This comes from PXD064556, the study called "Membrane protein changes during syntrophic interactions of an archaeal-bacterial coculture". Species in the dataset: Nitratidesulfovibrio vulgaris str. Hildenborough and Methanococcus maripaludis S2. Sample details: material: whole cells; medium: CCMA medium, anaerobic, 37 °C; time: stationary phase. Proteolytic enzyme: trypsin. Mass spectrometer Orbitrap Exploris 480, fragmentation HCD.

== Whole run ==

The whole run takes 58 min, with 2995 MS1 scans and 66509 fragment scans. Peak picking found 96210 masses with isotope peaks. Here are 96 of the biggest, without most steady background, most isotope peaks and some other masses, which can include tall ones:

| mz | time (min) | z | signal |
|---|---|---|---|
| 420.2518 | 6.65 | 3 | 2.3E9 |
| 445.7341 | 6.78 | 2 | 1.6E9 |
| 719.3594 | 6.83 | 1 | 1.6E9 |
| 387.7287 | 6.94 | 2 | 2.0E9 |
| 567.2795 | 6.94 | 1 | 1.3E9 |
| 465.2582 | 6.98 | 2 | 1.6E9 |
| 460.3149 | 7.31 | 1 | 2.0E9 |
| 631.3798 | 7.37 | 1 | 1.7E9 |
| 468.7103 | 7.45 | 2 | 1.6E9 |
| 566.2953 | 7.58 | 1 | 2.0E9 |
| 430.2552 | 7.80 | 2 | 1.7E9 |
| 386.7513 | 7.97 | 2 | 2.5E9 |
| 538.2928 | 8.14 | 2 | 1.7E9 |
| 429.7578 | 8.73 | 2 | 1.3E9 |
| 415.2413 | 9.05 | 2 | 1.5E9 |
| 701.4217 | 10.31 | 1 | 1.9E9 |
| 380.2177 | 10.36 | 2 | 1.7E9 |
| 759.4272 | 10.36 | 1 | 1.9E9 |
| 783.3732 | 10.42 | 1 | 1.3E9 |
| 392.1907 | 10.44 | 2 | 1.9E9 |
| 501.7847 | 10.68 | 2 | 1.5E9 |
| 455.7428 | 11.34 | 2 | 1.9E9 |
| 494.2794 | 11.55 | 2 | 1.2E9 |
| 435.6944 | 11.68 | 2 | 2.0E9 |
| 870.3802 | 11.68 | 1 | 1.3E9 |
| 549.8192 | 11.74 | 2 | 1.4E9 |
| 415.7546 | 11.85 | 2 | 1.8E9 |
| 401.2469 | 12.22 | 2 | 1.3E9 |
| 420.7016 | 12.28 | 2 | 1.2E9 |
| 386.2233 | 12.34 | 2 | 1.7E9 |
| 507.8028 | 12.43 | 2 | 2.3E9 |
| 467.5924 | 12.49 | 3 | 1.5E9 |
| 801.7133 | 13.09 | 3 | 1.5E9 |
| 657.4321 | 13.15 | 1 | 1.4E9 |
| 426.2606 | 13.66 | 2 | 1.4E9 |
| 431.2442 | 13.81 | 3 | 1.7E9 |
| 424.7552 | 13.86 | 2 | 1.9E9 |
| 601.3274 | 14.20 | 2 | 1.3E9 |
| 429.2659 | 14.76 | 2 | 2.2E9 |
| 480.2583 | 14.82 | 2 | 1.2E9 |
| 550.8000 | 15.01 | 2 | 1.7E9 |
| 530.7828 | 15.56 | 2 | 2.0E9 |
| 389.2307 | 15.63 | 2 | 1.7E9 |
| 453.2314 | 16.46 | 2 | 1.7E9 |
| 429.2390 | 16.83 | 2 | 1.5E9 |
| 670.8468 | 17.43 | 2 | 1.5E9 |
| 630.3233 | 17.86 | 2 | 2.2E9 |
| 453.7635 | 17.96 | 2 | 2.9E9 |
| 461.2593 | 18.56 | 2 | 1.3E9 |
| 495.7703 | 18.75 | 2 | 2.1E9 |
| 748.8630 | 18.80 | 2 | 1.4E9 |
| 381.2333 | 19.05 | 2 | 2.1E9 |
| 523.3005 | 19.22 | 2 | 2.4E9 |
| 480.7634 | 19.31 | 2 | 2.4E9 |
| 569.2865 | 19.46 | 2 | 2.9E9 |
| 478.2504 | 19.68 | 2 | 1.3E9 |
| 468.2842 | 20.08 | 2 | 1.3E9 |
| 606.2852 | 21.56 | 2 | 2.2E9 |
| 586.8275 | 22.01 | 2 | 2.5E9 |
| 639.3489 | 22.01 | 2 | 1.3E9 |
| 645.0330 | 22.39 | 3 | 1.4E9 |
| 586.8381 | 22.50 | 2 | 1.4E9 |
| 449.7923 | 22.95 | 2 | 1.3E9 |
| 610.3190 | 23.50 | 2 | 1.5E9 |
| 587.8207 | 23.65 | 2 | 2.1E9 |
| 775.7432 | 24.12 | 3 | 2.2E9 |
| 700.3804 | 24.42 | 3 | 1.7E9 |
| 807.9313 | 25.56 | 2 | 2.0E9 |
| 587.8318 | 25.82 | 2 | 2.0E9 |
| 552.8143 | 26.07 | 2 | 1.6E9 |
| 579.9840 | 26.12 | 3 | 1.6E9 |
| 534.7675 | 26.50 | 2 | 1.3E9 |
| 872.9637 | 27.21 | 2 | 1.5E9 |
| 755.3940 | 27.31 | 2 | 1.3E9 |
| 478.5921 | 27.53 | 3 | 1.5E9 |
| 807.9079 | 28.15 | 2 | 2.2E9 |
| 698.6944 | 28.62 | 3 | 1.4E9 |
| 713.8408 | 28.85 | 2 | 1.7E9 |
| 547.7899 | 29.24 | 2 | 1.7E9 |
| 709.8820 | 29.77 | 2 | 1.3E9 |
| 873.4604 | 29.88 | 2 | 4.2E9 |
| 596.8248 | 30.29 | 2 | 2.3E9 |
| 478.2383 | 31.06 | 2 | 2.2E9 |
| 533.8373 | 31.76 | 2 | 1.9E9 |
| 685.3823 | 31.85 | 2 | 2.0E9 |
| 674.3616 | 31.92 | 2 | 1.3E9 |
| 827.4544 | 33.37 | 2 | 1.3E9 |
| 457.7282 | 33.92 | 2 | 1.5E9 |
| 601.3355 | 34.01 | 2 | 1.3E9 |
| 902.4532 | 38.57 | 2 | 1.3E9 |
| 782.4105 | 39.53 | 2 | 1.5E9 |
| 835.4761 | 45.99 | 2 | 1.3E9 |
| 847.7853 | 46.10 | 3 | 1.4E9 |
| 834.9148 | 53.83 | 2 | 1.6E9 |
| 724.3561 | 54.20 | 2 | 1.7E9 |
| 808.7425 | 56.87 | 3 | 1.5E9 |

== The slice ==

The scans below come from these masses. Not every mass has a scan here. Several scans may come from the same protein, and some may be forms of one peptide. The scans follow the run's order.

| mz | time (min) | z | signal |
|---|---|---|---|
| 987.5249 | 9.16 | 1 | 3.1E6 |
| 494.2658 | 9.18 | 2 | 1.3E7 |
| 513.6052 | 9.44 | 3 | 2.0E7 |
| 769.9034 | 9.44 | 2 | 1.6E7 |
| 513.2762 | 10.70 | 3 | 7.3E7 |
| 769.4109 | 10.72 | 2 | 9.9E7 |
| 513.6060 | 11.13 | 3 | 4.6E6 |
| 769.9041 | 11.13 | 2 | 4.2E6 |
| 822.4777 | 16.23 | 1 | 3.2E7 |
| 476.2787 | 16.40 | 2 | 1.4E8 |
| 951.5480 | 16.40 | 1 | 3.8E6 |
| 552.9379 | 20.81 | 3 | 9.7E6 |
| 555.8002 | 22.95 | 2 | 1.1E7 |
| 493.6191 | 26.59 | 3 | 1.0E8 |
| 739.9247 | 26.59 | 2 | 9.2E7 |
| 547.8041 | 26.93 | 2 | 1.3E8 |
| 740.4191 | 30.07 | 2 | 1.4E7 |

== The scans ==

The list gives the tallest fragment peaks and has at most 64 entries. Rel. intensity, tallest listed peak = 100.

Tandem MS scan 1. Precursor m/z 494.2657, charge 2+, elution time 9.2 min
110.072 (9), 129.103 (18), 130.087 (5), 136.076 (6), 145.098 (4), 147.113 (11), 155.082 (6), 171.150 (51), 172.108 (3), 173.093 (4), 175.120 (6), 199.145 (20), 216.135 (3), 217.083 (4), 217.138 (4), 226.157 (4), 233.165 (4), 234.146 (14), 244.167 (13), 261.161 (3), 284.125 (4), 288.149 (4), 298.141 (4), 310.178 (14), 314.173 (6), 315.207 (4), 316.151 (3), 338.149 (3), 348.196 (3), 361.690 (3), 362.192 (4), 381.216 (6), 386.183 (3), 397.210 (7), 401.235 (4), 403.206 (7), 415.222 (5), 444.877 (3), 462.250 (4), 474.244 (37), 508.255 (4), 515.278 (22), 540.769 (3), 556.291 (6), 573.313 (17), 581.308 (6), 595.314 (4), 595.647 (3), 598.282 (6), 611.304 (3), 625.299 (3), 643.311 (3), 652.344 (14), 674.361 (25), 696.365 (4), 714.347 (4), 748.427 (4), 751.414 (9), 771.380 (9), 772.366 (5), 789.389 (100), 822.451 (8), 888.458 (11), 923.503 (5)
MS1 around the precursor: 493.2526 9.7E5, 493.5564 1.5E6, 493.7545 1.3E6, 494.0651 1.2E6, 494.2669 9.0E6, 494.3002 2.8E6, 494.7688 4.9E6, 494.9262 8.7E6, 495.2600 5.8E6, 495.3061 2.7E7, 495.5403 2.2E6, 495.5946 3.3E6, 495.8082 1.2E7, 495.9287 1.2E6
Candidate peptides:
- VVDTVANGGR 99%
Annotated peaks: {"y1": 175.120, "y4": 403.206, "y5": 474.244, "y6": 573.313, "y7": 674.361, "y8": 789.389, "y9": 888.458, "b2": 199.145, "b3": 314.173, "b4": 415.222, "y4-NH3": 386.183, "y6-NH3": 556.291, "y8-H2O": 771.380, "y8-NH3": 772.366, "b4-H2O": 397.210, "a2": 171.150, "int(DT)": 217.083, "int(VDT-H2O)": 298.141, "int(VDT)": 316.151}
Probable second peptide in the scan: QATASTTAVAHEAPK [z=3] - y1 147.113, y2 244.167, y3 315.207, y5 581.308, y6 652.344, y7 751.414, y8 822.451, y9 923.503

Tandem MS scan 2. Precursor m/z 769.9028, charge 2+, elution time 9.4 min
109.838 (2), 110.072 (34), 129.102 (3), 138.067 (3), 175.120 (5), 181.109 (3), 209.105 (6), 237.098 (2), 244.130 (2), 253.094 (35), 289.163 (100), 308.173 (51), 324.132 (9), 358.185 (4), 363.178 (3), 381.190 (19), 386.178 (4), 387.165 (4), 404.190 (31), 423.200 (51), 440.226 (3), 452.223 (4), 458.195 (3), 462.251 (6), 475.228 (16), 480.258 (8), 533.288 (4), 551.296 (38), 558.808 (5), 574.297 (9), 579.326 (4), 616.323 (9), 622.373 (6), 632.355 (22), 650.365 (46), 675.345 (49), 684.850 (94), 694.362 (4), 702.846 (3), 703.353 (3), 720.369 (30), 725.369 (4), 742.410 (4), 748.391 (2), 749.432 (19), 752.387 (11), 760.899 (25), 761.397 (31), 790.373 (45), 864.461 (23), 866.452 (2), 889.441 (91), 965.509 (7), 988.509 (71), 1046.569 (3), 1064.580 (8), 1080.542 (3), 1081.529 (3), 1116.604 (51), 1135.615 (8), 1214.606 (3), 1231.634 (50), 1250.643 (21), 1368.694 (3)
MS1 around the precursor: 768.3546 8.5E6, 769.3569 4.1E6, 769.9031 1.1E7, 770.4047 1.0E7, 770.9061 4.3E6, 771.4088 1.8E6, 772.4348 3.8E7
Candidate peptides:
- VAHDKVVDTVAN(+0.98)GGR 99%
Annotated peaks: {"y1": 175.120, "y3": 289.163, "y4": 404.190, "y5": 475.228, "y6": 574.297, "y7": 675.345, "y8": 790.373, "y9": 889.441, "y10": 988.509, "y11": 1116.604, "y11++": 558.808, "y12": 1231.634, "y12++": 616.323, "y13": 1368.694, "y13++": 684.850, "y14++": 720.369, "b3": 308.173, "b4": 423.200, "b5": 551.296, "b6": 650.365, "b7": 749.432, "b8": 864.461, "b9": 965.509, "b10": 1064.580, "b11": 1135.615, "b12": 1250.643, "y4-H2O": 386.178, "y4-NH3": 387.165, "y12-NH3": 1214.606, "b5-H2O": 533.288, "b6-H2O": 632.355, "b10-H2O": 1046.569, "a6": 622.373, "prec-H2O++": 760.899, "prec-NH3++": 761.397, "int(AH-CO)": 181.109, "int(AH)": 209.105, "int(DK)": 244.130, "int(HD)": 253.094, "int(AHD)": 324.132, "int(HDK)": 381.190, "int(HDKV)": 480.258, "immonium H": 110.072}

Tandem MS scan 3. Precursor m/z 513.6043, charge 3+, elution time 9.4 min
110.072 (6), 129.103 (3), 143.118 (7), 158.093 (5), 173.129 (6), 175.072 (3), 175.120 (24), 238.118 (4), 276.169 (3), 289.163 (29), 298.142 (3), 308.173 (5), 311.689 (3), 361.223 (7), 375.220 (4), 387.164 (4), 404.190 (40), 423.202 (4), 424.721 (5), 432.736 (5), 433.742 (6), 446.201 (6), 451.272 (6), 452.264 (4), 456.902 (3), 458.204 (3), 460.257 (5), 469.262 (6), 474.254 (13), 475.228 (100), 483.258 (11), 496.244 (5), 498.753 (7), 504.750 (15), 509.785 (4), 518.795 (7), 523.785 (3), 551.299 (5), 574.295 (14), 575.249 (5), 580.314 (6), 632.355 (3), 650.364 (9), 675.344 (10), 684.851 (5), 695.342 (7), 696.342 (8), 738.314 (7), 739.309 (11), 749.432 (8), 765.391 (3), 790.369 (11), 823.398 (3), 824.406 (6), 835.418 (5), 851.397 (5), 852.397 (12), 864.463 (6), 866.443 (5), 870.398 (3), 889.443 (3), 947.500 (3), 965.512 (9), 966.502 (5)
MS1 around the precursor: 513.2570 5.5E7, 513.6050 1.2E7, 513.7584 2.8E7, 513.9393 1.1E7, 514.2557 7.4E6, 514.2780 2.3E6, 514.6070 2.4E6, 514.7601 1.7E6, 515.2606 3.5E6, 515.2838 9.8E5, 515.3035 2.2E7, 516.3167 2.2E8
The same neutral mass as scan 2, in a different charge state and at about the same time. Shared peaks include scan 2's y3, y4, y5, y6, y7, y8, y9 and y13++.
Candidate peptides:
- VAHDKVVDTVAN(+0.98)GGR 99%
Annotated peaks: {"y1": 175.120, "y3": 289.163, "y4": 404.190, "y5": 475.228, "y5++": 238.118, "y6": 574.295, "y7": 675.344, "y8": 790.369, "y9": 889.443, "y13++": 684.851, "y13+++": 456.902, "b3": 308.173, "b4": 423.202, "b5": 551.299, "b6": 650.364, "b7": 749.432, "b7++": 375.220, "b8": 864.463, "b8++": 432.736, "b9": 965.512, "b9++": 483.258, "y1-NH3": 158.093, "y4-NH3": 387.164, "y5-NH3": 458.204, "b6-H2O": 632.355, "b9-H2O": 947.500, "b9-H2O++": 474.254, "b10-H2O++": 523.785, "a2": 143.118, "immonium H": 110.072}

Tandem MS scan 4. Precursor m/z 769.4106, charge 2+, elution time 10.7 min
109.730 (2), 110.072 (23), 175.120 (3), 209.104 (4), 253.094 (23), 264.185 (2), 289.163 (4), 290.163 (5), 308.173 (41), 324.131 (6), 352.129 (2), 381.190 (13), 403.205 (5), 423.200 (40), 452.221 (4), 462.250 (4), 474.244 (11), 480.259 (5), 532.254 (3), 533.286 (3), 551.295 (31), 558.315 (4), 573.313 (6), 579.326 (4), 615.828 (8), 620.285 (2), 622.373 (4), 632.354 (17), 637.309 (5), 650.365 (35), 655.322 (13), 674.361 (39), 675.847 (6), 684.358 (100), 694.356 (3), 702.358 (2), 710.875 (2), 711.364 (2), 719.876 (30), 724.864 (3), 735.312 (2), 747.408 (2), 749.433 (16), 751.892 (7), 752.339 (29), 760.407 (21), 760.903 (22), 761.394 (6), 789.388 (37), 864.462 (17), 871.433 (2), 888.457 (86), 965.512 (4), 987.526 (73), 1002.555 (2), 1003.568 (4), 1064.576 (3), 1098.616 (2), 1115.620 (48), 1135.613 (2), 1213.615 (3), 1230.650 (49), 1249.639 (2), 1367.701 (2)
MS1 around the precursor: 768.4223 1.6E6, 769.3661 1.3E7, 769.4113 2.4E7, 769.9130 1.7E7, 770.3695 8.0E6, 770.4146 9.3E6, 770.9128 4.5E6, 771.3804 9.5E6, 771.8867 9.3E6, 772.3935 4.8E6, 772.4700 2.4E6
Compared with scan 2, this peptide measures about 0.98 Da lighter. The peaks in common include scan 2's b6, b7, b8, b9, b10, b11, y1 and y3. Shifted by that mass: that scan's y4 to 403.205, y5 to 474.244, y6 to 573.313, y7 to 674.361, y8 to 789.388.
Candidate peptides:
- VAHDKVVDTVANGGR 99%
Annotated peaks: {"y1": 175.120, "y3": 289.163, "y4": 403.205, "y5": 474.244, "y6": 573.313, "y7": 674.361, "y8": 789.388, "y9": 888.457, "y10": 987.526, "y11": 1115.620, "y11++": 558.315, "y12": 1230.650, "y12++": 615.828, "y13": 1367.701, "y13++": 684.358, "y14++": 719.876, "b3": 308.173, "b4": 423.200, "b5": 551.295, "b6": 650.365, "b7": 749.433, "b8": 864.462, "b9": 965.512, "b10": 1064.576, "b11": 1135.613, "y9-NH3": 871.433, "y12-NH3": 1213.615, "y13-NH3++": 675.847, "y14-H2O++": 710.875, "y14-NH3++": 711.364, "b3-H2O": 290.163, "b5-H2O": 533.286, "b6-H2O": 632.354, "a6": 622.373, "prec-H2O++": 760.407, "prec-NH3++": 760.903, "int(AH)": 209.104, "int(HD)": 253.094, "int(AHD)": 324.131, "int(HDK)": 381.190, "int(HDKV)": 480.259, "immonium H": 110.072}

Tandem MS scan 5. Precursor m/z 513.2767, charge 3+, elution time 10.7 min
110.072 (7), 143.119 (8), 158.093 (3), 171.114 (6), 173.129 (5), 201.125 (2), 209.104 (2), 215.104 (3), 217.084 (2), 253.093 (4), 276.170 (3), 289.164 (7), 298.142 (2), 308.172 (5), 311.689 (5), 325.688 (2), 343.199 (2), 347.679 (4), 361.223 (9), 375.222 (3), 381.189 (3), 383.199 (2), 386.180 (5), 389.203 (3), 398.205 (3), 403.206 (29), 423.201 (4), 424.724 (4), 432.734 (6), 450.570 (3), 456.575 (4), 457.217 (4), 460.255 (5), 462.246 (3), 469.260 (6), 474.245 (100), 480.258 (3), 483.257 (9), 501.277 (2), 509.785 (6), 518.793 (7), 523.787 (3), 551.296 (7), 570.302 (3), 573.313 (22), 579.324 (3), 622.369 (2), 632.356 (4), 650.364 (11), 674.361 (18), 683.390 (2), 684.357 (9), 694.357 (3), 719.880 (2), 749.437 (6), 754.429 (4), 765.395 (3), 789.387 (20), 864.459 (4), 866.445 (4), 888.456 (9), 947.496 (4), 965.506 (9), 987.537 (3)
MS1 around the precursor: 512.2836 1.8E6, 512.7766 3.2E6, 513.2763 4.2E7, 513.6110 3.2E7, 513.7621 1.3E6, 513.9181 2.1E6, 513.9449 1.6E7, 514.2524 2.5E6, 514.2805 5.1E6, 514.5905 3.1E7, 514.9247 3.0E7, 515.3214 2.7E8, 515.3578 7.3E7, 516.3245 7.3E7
The same neutral mass as scan 4, at another charge and at about the same time. Recurring here: that scan's y5, y6, y7, y8, y9, y10, y13++ and y14++.
Candidate peptides:
- VAHDKVVDTVANGGR 99%
Annotated peaks: {"y3": 289.164, "y4": 403.206, "y5": 474.245, "y6": 573.313, "y7": 674.361, "y8": 789.387, "y9": 888.456, "y10": 987.537, "y13++": 684.357, "y13+++": 456.575, "y14++": 719.880, "b2": 171.114, "b3": 308.172, "b4": 423.201, "b5": 551.296, "b6": 650.364, "b6++": 325.688, "b7": 749.437, "b7++": 375.222, "b8": 864.459, "b8++": 432.734, "b9": 965.506, "b9++": 483.257, "y1-NH3": 158.093, "y4-NH3": 386.180, "y5-NH3": 457.217, "b6-H2O": 632.356, "b9-H2O": 947.496, "b10-H2O++": 523.787, "a2": 143.119, "a6": 622.369, "int(TV-CO)": 173.129, "int(TV)": 201.125, "int(AH)": 209.104, "int(VD)": 215.104, "int(DT)": 217.084, "int(HD)": 253.093, "int(HDK)": 381.189, "int(HDKV)": 480.258, "immonium H": 110.072}
Probable second peptide in the scan: TGIAIAGTHGK [z=2] - b4 343.199, y6 570.302, y7 683.390, y8 754.429

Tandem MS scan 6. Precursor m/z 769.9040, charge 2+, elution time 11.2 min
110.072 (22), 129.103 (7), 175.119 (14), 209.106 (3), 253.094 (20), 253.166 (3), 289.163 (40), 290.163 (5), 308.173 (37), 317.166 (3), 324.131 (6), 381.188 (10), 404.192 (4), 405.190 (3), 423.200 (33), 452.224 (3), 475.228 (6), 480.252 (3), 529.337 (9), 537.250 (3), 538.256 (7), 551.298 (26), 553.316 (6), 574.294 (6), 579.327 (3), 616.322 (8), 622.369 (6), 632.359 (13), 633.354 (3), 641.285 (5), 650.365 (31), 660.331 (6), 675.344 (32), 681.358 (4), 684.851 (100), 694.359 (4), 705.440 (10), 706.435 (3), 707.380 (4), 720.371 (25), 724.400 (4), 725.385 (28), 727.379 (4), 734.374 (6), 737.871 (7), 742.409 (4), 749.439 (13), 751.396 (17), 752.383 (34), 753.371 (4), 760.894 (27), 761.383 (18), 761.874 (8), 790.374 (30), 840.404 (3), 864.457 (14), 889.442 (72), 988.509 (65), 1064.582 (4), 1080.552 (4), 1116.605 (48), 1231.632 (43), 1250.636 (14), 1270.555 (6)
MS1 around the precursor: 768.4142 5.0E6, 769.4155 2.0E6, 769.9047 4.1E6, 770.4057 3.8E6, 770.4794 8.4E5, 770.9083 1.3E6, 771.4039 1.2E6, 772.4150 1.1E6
The same neutral mass as scan 3, in a different charge state, but 2 min later. Shared peaks include scan 3's y3, y4, y5, y6, y7, y8, y9 and y13++.
Candidate peptides:
- VAHDKVVDTVAN(+0.98)GGR 99%
Annotated peaks: {"y1": 175.119, "y3": 289.163, "y4": 404.192, "y5": 475.228, "y6": 574.294, "y7": 675.344, "y8": 790.374, "y9": 889.442, "y10": 988.509, "y11": 1116.605, "y12": 1231.632, "y12++": 616.322, "y13++": 684.851, "y14++": 720.371, "b3": 308.173, "b4": 423.200, "b5": 551.298, "b6": 650.365, "b7": 749.439, "b8": 864.457, "b10": 1064.582, "b12": 1250.636, "b3-H2O": 290.163, "b4-H2O": 405.190, "b6-H2O": 632.359, "a6": 622.369, "prec-H2O++": 760.894, "prec-NH3++": 761.383, "int(AH)": 209.106, "int(HD)": 253.094, "int(AHD)": 324.131, "int(HDK)": 381.188, "int(AHDK)": 452.224, "immonium H": 110.072}

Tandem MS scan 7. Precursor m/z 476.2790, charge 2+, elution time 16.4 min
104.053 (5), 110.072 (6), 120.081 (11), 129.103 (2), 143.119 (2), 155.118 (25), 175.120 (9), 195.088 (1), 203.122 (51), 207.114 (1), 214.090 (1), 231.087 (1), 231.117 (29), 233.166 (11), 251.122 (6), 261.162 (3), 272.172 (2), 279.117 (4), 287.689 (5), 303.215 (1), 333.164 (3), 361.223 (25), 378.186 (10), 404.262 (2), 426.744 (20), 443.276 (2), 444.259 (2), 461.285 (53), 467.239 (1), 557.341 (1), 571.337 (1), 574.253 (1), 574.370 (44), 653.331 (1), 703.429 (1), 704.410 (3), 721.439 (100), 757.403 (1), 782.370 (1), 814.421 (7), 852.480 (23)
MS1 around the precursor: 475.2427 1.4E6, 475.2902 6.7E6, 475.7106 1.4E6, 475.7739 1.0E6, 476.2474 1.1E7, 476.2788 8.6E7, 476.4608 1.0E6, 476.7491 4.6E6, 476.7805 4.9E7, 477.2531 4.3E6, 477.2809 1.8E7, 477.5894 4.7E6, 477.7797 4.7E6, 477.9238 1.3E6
Candidate peptides:
- VMFIGTKR 99%
Annotated peaks: {"y1": 175.120, "y2": 303.215, "y3": 404.262, "y4": 461.285, "y5": 574.370, "y5++": 287.689, "y6": 721.439, "y6++": 361.223, "y7": 852.480, "y7++": 426.744, "b2": 231.117, "b3": 378.186, "y4-H2O": 443.276, "y4-NH3": 444.259, "y5-NH3": 557.341, "y6-H2O": 703.429, "y6-NH3": 704.410, "a2": 203.122, "int(FI-CO)": 233.166, "int(MF-CO)": 251.122, "int(FI)": 261.162, "int(MF)": 279.117, "immonium M": 104.053, "immonium F": 120.081}

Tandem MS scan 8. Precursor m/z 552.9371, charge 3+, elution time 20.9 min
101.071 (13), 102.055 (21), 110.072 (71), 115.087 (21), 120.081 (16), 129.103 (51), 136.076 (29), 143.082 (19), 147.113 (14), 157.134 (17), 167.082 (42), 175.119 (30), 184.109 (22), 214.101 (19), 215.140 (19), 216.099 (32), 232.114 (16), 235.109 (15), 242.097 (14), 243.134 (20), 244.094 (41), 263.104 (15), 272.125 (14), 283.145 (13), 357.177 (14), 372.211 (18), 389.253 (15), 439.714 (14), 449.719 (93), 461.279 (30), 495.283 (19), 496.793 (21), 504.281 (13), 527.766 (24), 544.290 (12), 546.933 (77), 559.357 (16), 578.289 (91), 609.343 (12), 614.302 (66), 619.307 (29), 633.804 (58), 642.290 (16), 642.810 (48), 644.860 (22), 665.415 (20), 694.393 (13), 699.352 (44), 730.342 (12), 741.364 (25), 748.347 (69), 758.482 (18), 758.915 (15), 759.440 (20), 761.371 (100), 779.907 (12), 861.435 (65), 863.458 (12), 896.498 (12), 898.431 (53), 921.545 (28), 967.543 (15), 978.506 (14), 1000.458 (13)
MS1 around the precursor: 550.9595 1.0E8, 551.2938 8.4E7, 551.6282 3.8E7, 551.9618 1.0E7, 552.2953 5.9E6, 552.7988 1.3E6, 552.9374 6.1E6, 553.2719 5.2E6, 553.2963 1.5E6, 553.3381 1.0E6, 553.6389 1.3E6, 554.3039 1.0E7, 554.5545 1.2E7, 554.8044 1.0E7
Candidate peptides:
- QMLETGVHFGH(+15.99)QTR 70%
Annotated peaks: {"y1": 175.119, "y5": 614.302, "y6": 761.371, "y7": 898.431, "y7++": 449.719, "y9++": 527.766, "y10++": 578.289, "y11++": 642.810, "y12++": 699.352, "y11-H2O++": 633.804, "b2-H2O": 242.097, "b6-H2O": 642.290, "b7-H2O": 741.364, "b8-H2O++": 439.714, "a1": 101.071, "a2": 232.114, "prec-H2O+++": 546.933, "int(LE-CO)": 215.140, "int(LE)": 243.134, "immonium E": 102.055, "immonium H": 110.072, "immonium F": 120.081}

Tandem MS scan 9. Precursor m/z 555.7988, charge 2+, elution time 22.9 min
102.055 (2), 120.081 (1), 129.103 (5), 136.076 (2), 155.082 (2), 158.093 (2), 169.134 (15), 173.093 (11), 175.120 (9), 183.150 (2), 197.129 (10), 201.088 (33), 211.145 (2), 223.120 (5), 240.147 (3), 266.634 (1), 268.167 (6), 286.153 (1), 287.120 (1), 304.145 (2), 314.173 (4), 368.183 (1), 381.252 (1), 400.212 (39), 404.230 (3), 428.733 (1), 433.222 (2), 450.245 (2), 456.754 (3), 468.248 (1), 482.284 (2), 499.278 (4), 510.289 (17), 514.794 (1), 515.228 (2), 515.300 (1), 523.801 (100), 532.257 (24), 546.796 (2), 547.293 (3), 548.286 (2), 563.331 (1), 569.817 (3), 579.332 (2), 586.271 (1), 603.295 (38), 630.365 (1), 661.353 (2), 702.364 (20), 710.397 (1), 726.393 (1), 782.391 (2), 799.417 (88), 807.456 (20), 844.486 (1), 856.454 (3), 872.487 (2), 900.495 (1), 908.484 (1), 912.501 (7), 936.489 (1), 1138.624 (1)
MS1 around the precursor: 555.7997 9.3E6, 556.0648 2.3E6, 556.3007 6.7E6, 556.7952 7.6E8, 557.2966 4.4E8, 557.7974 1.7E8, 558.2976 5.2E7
Candidate peptides:
- M(+15.99)RPFIFGAR 90%
Annotated peaks: {"y1": 175.120, "y4": 450.245, "y5": 563.331, "y6": 710.397, "y7": 807.456, "y7++": 404.230, "y8++": 482.284, "b2": 304.145, "b5": 661.353, "b7++": 433.222, "b8": 936.489, "y1-NH3": 158.093, "y3-NH3": 286.153, "b2-CH4SO": 240.147, "b2-NH3": 287.120, "b8-CH4SO": 872.487, "a8": 908.484, "prec-CH4SO++": 523.801, "prec-H2O++": 546.796, "prec-NH3++": 547.293, "immonium F": 120.081}
Probable second peptide in the scan: AELPVAPMER [z=2] - b2 201.088, b3 314.173, y4 532.257, y5 603.295, y6 702.364, y7 799.417, y8 912.501

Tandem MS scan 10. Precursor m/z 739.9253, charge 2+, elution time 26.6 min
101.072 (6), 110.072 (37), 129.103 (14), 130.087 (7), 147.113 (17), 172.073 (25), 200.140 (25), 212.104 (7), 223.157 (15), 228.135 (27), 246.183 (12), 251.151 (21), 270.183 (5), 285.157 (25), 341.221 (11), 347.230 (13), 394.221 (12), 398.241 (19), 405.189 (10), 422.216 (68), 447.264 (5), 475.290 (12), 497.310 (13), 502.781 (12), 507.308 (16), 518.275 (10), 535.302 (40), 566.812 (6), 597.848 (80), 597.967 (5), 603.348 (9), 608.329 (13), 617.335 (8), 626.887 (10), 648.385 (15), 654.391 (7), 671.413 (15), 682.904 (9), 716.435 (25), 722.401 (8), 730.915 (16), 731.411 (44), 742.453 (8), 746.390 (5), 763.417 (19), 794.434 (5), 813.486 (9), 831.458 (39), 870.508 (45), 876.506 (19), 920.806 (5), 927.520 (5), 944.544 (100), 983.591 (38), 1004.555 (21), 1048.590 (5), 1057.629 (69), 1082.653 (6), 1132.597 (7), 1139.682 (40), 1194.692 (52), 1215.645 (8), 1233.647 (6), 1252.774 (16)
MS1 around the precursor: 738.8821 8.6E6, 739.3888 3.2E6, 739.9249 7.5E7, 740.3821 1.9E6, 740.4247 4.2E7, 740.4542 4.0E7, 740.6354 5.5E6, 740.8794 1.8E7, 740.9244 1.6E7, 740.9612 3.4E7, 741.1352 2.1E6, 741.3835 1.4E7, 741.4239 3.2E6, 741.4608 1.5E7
Candidate peptides:
- NGIHIIDLQQTVK 99%
Annotated peaks: {"y1": 147.113, "y2": 246.183, "y3": 347.230, "y4": 475.290, "y5": 603.348, "y6": 716.435, "y7": 831.458, "y8": 944.544, "y9": 1057.629, "y10": 1194.692, "y10++": 597.848, "y11++": 654.391, "y12++": 682.904, "b2": 172.073, "b3": 285.157, "b4": 422.216, "b5": 535.302, "b6": 648.385, "b7": 763.417, "b8": 876.506, "b9": 1004.555, "b9++": 502.781, "b10++": 566.812, "b11++": 617.335, "y1-H2O": 129.103, "y1-NH3": 130.087, "y8-NH3": 927.520, "b4-NH3": 405.189, "b5-NH3": 518.275, "b7-NH3": 746.390, "b11-H2O": 1215.645, "b11-H2O++": 608.329, "a4": 394.221, "a5": 507.308, "prec-H2O++": 730.915, "prec-NH3++": 731.411, "int(IH-CO)": 223.157, "int(IH)": 251.151, "immonium Q": 101.072, "immonium H": 110.072}
Probable second peptide in the scan: NIIGVIGAAPEVAKK [z=2] - b2 228.135, b3 341.221, b4 398.241, b5 497.310, y6 671.413, y7 742.453, y8 813.486, y9 870.508, y10 983.591, y12 1139.682, y13 1252.774

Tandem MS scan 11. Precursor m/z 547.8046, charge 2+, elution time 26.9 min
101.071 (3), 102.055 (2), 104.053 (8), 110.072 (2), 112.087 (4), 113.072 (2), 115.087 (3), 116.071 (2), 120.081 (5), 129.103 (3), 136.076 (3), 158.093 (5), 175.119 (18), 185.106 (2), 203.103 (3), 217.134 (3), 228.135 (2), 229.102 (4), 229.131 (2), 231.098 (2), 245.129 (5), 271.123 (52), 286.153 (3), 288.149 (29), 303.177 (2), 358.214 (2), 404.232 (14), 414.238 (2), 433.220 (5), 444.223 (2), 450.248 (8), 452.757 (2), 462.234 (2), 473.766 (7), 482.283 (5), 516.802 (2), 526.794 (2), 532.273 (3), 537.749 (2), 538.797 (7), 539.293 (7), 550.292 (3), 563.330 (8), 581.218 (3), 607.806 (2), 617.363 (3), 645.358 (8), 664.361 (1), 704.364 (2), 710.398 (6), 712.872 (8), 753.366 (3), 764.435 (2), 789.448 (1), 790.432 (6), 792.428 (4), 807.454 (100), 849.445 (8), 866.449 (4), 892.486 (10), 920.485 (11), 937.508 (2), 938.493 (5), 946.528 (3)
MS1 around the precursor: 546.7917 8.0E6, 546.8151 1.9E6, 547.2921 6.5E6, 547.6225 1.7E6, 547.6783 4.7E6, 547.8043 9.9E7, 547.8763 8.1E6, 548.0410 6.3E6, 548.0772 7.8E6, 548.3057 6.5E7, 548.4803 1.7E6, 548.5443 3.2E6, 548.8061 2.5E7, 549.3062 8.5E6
Against scan 9, this peptide measures about 15.99 Da lighter. Recurring here: that scan's y1, y4, y5, y6, y7, y7++ and y8++. Moved by the same mass: that scan's b2 to 288.149, b5 to 645.358, b8 to 920.485.
Candidate peptides:
- MRPFIFGAR 99%
Annotated peaks: {"y1": 175.119, "y3": 303.177, "y4": 450.248, "y5": 563.330, "y6": 710.398, "y7": 807.454, "y7++": 404.232, "y8++": 482.283, "b2": 288.149, "b4": 532.273, "b5": 645.358, "b6": 792.428, "b7": 849.445, "b8": 920.485, "y1-NH3": 158.093, "y2-NH3": 229.131, "y3-NH3": 286.153, "y4-NH3": 433.220, "y7-NH3": 790.432, "y8-NH3": 946.528, "y8-NH3++": 473.766, "b2-NH3": 271.123, "a5": 617.363, "a6": 764.435, "a8": 892.486, "prec-H2O++": 538.797, "prec-NH3++": 539.293, "int(PF-CO)": 217.134, "int(PF)": 245.129, "int(PFI)": 358.214, "immonium M": 104.053, "immonium R-NH3": 112.087, "immonium F": 120.081}

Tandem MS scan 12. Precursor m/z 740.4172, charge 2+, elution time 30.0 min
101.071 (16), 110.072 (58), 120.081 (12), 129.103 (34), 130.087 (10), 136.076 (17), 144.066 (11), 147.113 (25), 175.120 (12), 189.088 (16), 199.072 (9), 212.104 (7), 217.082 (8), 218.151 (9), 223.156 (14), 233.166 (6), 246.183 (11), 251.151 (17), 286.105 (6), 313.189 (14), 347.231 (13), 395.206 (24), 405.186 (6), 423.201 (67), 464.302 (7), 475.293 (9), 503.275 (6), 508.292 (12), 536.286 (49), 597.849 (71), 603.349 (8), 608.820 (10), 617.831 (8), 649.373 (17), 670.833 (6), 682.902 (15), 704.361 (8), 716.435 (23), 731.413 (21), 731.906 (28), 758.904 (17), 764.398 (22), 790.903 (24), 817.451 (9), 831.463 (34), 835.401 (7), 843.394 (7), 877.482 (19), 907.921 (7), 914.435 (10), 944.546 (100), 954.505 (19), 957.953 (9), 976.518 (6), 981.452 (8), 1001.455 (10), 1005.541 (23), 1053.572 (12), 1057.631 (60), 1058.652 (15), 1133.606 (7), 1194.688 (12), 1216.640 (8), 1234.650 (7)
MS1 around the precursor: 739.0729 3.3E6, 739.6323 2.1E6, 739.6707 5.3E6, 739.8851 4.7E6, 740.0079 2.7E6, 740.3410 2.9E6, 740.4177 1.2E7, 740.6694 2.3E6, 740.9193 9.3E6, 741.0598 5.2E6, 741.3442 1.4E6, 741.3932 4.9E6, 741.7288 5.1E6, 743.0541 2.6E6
Compared with scan 10, the neutral mass is about 0.98 Da heavier. Shared peaks include scan 10's y5, y6, y7, y8, y9, y10, y10++ and y12++. Shifted by that mass: that scan's b4 to 423.201, b5 to 536.286, b6 to 649.373, b7 to 764.398, b8 to 877.482.
Candidate peptides:
- N(+0.98)GIHIIDLQQTVK 99%
Annotated peaks: {"y1": 147.113, "y2": 246.183, "y3": 347.231, "y4": 475.293, "y5": 603.349, "y6": 716.435, "y7": 831.463, "y8": 944.546, "y9": 1057.631, "y10": 1194.688, "y10++": 597.849, "y12++": 682.902, "b4": 423.201, "b5": 536.286, "b6": 649.373, "b7": 764.398, "b8": 877.482, "b9": 1005.541, "b9++": 503.275, "b10": 1133.606, "b11": 1234.650, "b11++": 617.831, "y1-H2O": 129.103, "y1-NH3": 130.087, "b4-H2O": 405.186, "b11-H2O": 1216.640, "b11-H2O++": 608.820, "a4": 395.206, "a5": 508.292, "prec-H2O++": 731.413, "prec-NH3++": 731.906, "int(IH-CO)": 223.156, "int(IH)": 251.151, "immonium Q": 101.071, "immonium H": 110.072}

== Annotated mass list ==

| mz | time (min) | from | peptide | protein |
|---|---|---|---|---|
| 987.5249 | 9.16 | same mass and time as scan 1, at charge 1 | VVDTVANGGR | rpsB |
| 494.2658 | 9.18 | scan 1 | VVDTVANGGR | rpsB |
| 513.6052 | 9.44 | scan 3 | VAHDKVVDTVAN(+0.98)GGR | rpsB |
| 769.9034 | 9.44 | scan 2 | VAHDKVVDTVAN(+0.98)GGR | rpsB |
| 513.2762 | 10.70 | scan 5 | VAHDKVVDTVANGGR | rpsB |
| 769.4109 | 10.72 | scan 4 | VAHDKVVDTVANGGR | rpsB |
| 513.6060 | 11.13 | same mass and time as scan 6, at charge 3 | VAHDKVVDTVAN(+0.98)GGR | rpsB |
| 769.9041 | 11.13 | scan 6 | VAHDKVVDTVAN(+0.98)GGR | rpsB |
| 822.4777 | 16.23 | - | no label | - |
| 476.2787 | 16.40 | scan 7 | VMFIGTKR | rpsB |
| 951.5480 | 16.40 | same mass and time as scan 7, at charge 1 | VMFIGTKR | rpsB |
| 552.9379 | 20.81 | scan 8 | QMLETGVHFGH(+15.99)QTR (uncertain) | rpsB, if the peptide is right |
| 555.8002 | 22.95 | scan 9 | M(+15.99)RPFIFGAR | rpsB |
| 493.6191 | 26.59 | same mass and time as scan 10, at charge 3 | NGIHIIDLQQTVK | rpsB |
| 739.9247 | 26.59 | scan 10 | NGIHIIDLQQTVK | rpsB |
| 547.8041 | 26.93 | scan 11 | MRPFIFGAR | rpsB |
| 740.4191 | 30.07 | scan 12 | N(+0.98)GIHIIDLQQTVK | rpsB |

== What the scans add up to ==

- Scans 1, 2, 3, 4, 5, 6, 7, 9, 10, 11 and 12: 5 peptides of Small ribosomal subunit protein uS2 (rpsB, Q72DQ5, Nitratidesulfovibrio vulgaris). These scans cover residues 27-48 and 52-74 of its 254 residues. Scan 8 may belong here too.